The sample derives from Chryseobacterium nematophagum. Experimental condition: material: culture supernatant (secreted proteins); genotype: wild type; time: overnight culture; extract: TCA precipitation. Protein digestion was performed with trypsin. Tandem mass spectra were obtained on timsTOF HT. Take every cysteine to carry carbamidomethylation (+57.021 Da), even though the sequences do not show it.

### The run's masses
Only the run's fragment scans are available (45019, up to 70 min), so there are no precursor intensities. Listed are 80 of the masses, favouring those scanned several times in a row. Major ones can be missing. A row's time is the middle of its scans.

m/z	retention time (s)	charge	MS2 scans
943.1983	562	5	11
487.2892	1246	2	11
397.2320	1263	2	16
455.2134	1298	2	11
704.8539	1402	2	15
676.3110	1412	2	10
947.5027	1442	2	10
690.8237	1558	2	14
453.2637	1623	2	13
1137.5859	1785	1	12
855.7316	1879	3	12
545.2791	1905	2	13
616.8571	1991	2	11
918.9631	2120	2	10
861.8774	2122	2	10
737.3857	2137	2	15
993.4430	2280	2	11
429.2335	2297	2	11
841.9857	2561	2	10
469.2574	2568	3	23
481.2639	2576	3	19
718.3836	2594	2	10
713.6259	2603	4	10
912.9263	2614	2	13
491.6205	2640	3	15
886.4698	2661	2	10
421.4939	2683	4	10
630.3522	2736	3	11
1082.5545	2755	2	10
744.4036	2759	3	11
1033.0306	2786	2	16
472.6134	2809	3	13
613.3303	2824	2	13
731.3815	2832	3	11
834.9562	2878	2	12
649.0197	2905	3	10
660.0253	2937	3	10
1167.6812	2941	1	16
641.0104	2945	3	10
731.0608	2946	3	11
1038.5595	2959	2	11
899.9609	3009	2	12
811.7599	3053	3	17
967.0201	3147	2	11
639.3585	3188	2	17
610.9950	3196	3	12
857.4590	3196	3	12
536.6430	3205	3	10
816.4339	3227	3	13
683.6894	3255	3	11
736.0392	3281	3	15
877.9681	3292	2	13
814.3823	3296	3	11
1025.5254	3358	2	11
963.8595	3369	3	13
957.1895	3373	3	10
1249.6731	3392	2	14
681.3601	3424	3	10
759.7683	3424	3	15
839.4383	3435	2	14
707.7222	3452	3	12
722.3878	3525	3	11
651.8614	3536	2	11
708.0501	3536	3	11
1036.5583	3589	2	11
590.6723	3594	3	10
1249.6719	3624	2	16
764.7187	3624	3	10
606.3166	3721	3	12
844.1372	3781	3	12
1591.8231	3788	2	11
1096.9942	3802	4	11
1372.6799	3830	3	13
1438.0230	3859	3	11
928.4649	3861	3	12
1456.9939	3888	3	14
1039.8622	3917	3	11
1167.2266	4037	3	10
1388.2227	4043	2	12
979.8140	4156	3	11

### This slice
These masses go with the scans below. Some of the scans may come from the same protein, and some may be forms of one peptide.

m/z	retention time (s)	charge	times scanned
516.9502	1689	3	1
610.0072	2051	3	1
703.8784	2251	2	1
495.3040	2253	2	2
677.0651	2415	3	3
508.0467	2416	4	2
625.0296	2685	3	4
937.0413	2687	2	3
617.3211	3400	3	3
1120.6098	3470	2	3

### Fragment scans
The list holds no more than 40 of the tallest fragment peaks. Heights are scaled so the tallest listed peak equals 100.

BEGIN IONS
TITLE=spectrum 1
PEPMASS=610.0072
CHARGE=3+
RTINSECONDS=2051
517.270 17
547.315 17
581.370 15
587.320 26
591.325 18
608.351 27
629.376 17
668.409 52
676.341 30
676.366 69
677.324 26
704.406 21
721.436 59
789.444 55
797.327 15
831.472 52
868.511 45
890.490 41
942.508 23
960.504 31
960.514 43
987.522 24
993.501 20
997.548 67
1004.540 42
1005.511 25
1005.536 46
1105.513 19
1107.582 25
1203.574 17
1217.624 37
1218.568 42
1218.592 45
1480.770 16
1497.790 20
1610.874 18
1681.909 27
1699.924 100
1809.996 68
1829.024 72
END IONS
Ions assigned:
y(6) 668.409
y(7) +Y 831.472
y(8) +E 960.514
y(9) +F 1107.582
y(14) 1699.924
b(5) 608.351
b(6) +I 721.436
b(7) +F 868.511
b(8) +E 997.548
b(12) 1497.790
b(13) +L 1610.874
b(14) +A 1681.909
y(8)-H2O 942.508
b(5)-NH3 591.325
b(6)-NH3 704.406
b(12)-NH3 1480.770
Sequences that fit:
- KPRPEIFEYSLHLAK: secure, 99%

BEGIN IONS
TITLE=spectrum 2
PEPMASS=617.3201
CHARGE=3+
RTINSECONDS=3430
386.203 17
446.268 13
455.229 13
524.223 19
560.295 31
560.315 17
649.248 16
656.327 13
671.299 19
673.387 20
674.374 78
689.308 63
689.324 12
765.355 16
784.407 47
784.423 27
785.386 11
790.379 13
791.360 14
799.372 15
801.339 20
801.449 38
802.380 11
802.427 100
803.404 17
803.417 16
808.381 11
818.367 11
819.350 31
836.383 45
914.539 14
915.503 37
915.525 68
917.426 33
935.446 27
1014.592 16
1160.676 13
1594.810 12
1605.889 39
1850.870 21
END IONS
Ions assigned:
y(4) 560.315
y(5) +I 673.387
y(6) +E 802.427
y(7) +I 915.525
b(7) 935.446
y(6)-H2O 784.423
b(7)-H2O 917.426
Sequences that fit:
- IDFQM[Oxidation]RQIEIERQK: probable, 90%
Another precursor seems to contribute: AVNTSTDFVIQLDNAIK, charge 3, m/z 616.99; its peaks: b(4) 386.203, b(7) 689.308, y(7) 801.449, b(8) 836.383

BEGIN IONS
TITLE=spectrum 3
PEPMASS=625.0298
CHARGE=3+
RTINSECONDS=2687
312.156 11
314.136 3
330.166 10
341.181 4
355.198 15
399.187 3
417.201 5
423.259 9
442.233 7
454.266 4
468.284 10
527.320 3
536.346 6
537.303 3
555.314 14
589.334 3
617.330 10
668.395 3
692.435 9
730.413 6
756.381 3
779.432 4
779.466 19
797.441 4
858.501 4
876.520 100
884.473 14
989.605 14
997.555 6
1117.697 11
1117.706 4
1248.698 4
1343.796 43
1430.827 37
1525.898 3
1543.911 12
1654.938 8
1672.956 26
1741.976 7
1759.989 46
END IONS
Ions assigned:
y(3) +YIK 423.259
y(4) +I 536.346
y(6) +GV 692.435
y(7) +S 779.466
y(8) +P 876.520
y(9) +L 989.605
y(10) +K 1117.697
y(12) +PE 1343.796
y(13) +S 1430.827
y(14) +L 1543.911
y(15) +E 1672.956
y(16) +S 1759.989
b(3) +LSE 330.166
b(7) 756.381
b(8) +K 884.473
b(9) +L 997.555
y(8)-H2O 858.501
y(14)-H2O 1525.898
y(15)-H2O 1654.938
y(16)-H2O 1741.976
b(3)-H2O 312.156
internal SPE 314.136
internal PSGV 341.181
internal PEK 355.198
internal SELS 417.201
internal SPEK 442.233
internal PSGVI 454.266
internal PEKL 468.284
internal PSGVIY 617.330
Sequences that fit:
- LSELSPEKLPSGVIYIK: secure, 99%

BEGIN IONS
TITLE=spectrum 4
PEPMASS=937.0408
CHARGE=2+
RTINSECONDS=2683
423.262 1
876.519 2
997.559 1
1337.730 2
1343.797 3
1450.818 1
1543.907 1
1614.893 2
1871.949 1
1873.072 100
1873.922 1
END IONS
The same neutral mass as scan 3, at another charge and at about the same time. The peaks in common include scan 3's b(9), y(3), y(8), y(12) and y(14).
Ions assigned:
y(3) +YIK 423.262
y(8) 876.519
y(12) 1343.797
y(14) +LS 1543.907
b(9) 997.559
b(13) 1337.730
b(14) +I 1450.818
precursor 1873.072
Sequences that fit:
- LSELSPEKLPSGVIYIK: probable, 90%

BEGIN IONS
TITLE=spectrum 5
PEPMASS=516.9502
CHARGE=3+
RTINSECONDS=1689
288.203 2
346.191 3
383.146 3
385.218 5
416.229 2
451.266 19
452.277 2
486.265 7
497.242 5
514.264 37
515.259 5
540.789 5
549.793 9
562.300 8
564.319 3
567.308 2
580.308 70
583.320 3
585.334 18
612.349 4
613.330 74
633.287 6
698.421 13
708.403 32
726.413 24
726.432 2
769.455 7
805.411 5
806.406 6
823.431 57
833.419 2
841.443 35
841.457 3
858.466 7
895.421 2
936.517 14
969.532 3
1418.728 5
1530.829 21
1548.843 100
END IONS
Ions assigned:
y(2) +LR 288.203
y(3) +Y 451.266
y(4) +E 580.308
y(5) +K 708.403
y(6) +D 823.431
y(7) +I 936.517
b(3) +IRD 385.218
b(4) +E 514.264
b(5) +V 613.330
b(6) +I 726.413
b(7) +D 841.443
b(8) +K 969.532
b(9)(2+) +E 549.793
y(4)-H2O 562.300
y(5)-NH3(2+) 346.191
y(6)-NH3 806.406
y(11)-NH3 1418.728
b(9)-H2O(2+) 540.789
a(4) 486.265
a(5) 585.334
a(6) 698.421
precursor 1548.843
Sequences that fit:
- IRDEVIDKEYLR: secure, 99%

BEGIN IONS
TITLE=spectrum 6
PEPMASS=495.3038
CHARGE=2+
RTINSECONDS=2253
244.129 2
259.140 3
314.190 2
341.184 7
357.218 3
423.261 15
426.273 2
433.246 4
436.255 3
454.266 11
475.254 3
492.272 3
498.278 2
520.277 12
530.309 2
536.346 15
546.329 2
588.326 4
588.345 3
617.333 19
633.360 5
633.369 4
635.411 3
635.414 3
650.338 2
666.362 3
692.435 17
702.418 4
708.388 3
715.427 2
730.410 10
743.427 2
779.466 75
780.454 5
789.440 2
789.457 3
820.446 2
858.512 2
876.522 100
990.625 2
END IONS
Compared with scan 4, this peptide measures about 883.47 Da lighter. Recurring here: scan 4's y(3) and y(8). Shifted by that mass: that scan's b(13) to 454.266 (b(5) here).
Ions assigned:
y(3) +YIK 423.261
y(4) +I 536.346
y(5) +V 635.414
y(6) +G 692.435
y(7) +S 779.466
y(8) +P 876.522
b(5) 454.266
b(7) +IY 730.410
y(8)-H2O 858.512
b(5)-H2O 436.255
a(5) 426.273
a(7) 702.418
internal SGV 244.129
internal PSGV 341.184
internal GVIY 433.246
internal PSGVIY 617.333
Sequences that fit:
- LPSGVIYIK: secure, 99%

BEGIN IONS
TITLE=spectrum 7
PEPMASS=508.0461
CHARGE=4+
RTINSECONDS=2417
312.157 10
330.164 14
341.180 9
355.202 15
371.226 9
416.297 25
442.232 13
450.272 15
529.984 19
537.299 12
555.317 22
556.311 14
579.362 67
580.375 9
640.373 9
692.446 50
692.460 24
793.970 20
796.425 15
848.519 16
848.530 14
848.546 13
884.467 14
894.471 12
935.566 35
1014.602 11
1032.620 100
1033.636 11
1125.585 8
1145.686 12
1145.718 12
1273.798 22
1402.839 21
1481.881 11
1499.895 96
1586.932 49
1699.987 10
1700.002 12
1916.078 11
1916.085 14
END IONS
Against scan 3, this peptide measures about 156.09 Da heavier. Recurring here: scan 3's b(3) and b(8). Moved by the same mass: scan 3's y(4) to 692.446 (y(5) here), y(6) to 848.530 (y(7) here), y(7) to 935.566 (y(8) here), y(8) to 1032.620 (y(9) here), y(9) to 1145.718 (y(10) here).
Ions assigned:
y(3) +IKR 416.297
y(4) +Y 579.362
y(5) +I 692.446
y(7) +GV 848.530
y(8) +S 935.566
y(9) +P 1032.620
y(10) +L 1145.718
y(11) +K 1273.798
y(12) +E 1402.839
y(13) +P 1499.895
y(14) +S 1586.932
y(14)(2+) 793.970
y(15) +L 1700.002
y(17) +SE 1916.085
b(3) +LSE 330.164
b(8) 884.467
y(9)-H2O 1014.602
y(13)-H2O 1481.881
b(3)-H2O 312.157
internal PSGV 341.180
internal EKL 371.226
internal SPEK 442.232
Sequences that fit:
- LSELSPEKLPSGVIYIKR: secure, 99%

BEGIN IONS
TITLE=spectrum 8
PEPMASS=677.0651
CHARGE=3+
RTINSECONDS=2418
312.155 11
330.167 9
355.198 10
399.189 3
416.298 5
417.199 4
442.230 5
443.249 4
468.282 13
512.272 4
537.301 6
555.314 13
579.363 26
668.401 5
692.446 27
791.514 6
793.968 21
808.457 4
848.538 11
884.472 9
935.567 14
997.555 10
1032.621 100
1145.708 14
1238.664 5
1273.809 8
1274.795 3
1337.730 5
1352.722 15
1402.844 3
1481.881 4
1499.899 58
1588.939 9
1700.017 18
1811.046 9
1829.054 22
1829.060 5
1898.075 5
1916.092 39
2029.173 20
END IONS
Same neutral mass as scan 7, in a different charge state and at about the same time. Recurring here: that scan's y(9), y(10), y(11), y(12), y(13), y(14)(2+), y(15) and y(17).
Ions assigned:
y(3) +IKR 416.298
y(4) +Y 579.363
y(5) +I 692.446
y(6) +V 791.514
y(7) +G 848.538
y(8) +S 935.567
y(9) +P 1032.621
y(10) +L 1145.708
y(11) +K 1273.809
y(12) +E 1402.844
y(13) +P 1499.899
y(14)(2+) +S 793.968
y(15) +L 1700.017
y(16) +E 1829.054
y(17) +S 1916.092
b(3) +LSE 330.167
b(4) +L 443.249
b(8) 884.472
b(9) +L 997.555
b(12) +PSG 1238.664
b(13) +V 1337.730
y(13)-H2O 1481.881
y(16)-H2O 1811.046
y(17)-H2O 1898.075
b(3)-H2O 312.155
b(5)-H2O 512.272
precursor 2029.173
internal PEK 355.198
internal SELS 417.199
internal SPEK 442.230
internal PEKL 468.282
Sequences that fit:
- LSELSPEKLPSGVIYIKR: secure, 99%

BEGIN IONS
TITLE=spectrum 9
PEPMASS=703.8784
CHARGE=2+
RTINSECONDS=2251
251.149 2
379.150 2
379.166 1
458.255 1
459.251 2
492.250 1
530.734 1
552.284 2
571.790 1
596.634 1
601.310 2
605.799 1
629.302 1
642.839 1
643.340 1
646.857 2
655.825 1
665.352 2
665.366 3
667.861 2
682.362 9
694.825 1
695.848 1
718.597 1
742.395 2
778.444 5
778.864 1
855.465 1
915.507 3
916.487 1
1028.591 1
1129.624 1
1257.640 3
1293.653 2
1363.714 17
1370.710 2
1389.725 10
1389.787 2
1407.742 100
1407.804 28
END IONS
Ions assigned:
y(5) 552.284
y(6) +I 665.366
y(7) +I 778.444
y(8) +H 915.507
y(8)(2+) 458.255
y(9) +L 1028.591
y(10) +T 1129.624
y(11)(2+) +Y 646.857
b(3) +NYT 379.166
b(4) +L 492.250
b(5) +H 629.302
b(6) +I 742.395
b(7) +I 855.465
a(5) 601.310
Sequences that fit:
- NYTLHIISNGFK: probable, 90%

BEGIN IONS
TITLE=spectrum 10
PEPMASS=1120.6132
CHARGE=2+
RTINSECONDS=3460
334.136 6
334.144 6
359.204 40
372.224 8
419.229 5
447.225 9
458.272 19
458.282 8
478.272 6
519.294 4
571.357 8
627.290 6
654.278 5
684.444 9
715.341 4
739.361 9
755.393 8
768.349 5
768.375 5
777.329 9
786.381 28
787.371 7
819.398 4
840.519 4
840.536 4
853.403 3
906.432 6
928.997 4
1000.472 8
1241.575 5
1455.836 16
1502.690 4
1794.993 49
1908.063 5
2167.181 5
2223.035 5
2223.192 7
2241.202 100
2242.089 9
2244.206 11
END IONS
Ions assigned:
y(3) +PSR 359.204
y(4) +V 458.272
y(5) +I 571.357
y(6) +I 684.444
y(8) +GV 840.536
y(13) 1455.836
y(17) 1794.993
y(18) +L 1908.063
b(8)-NH3 768.375
Sequences that fit:
- AFNLPNGAPYNLQGVIIVPSR: probable, 90%

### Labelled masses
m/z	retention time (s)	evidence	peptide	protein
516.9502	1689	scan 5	IRDEVIDKEYLR	Noncanonical pyrimidine nucleotidase, YjjG family (A0A3M7LG59)
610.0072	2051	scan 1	KPRPEIFEYSLHLAK	Noncanonical pyrimidine nucleotidase, YjjG family (A0A3M7LG59)
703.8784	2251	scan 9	NYTLHIISNGFK	Noncanonical pyrimidine nucleotidase, YjjG family (A0A3M7LG59)
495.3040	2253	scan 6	LPSGVIYIK	Uncharacterized protein (A0A3M7LAF3)
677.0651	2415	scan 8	LSELSPEKLPSGVIYIKR	Uncharacterized protein (A0A3M7LAF3)
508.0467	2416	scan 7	LSELSPEKLPSGVIYIKR	Uncharacterized protein (A0A3M7LAF3)
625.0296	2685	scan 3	LSELSPEKLPSGVIYIK	Uncharacterized protein (A0A3M7LAF3)
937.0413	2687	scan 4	LSELSPEKLPSGVIYIK	Uncharacterized protein (A0A3M7LAF3)
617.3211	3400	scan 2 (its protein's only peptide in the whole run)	IDFQM[Oxidation]RQIEIERQK	Glycine zipper 2TM domain-containing protein (A0A3M7TM89) (rests on one peptide)
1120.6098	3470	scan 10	AFNLPNGAPYNLQGVIIVPSR	a variant or close relative of Uncharacterized protein (A0A3M7LAF3)

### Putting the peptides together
- Scans 1, 5 and 9: 3 peptides of Noncanonical pyrimidine nucleotidase, YjjG family (D1632_00875, A0A3M7LG59). These scans cover residues 60-71, 122-133 and 162-176 of its 231 residues.
- Scans 3, 4, 6, 7, 8 and 10: 4 peptides of Uncharacterized protein (D1632_15750, A0A3M7LAF3) or of its close relatives.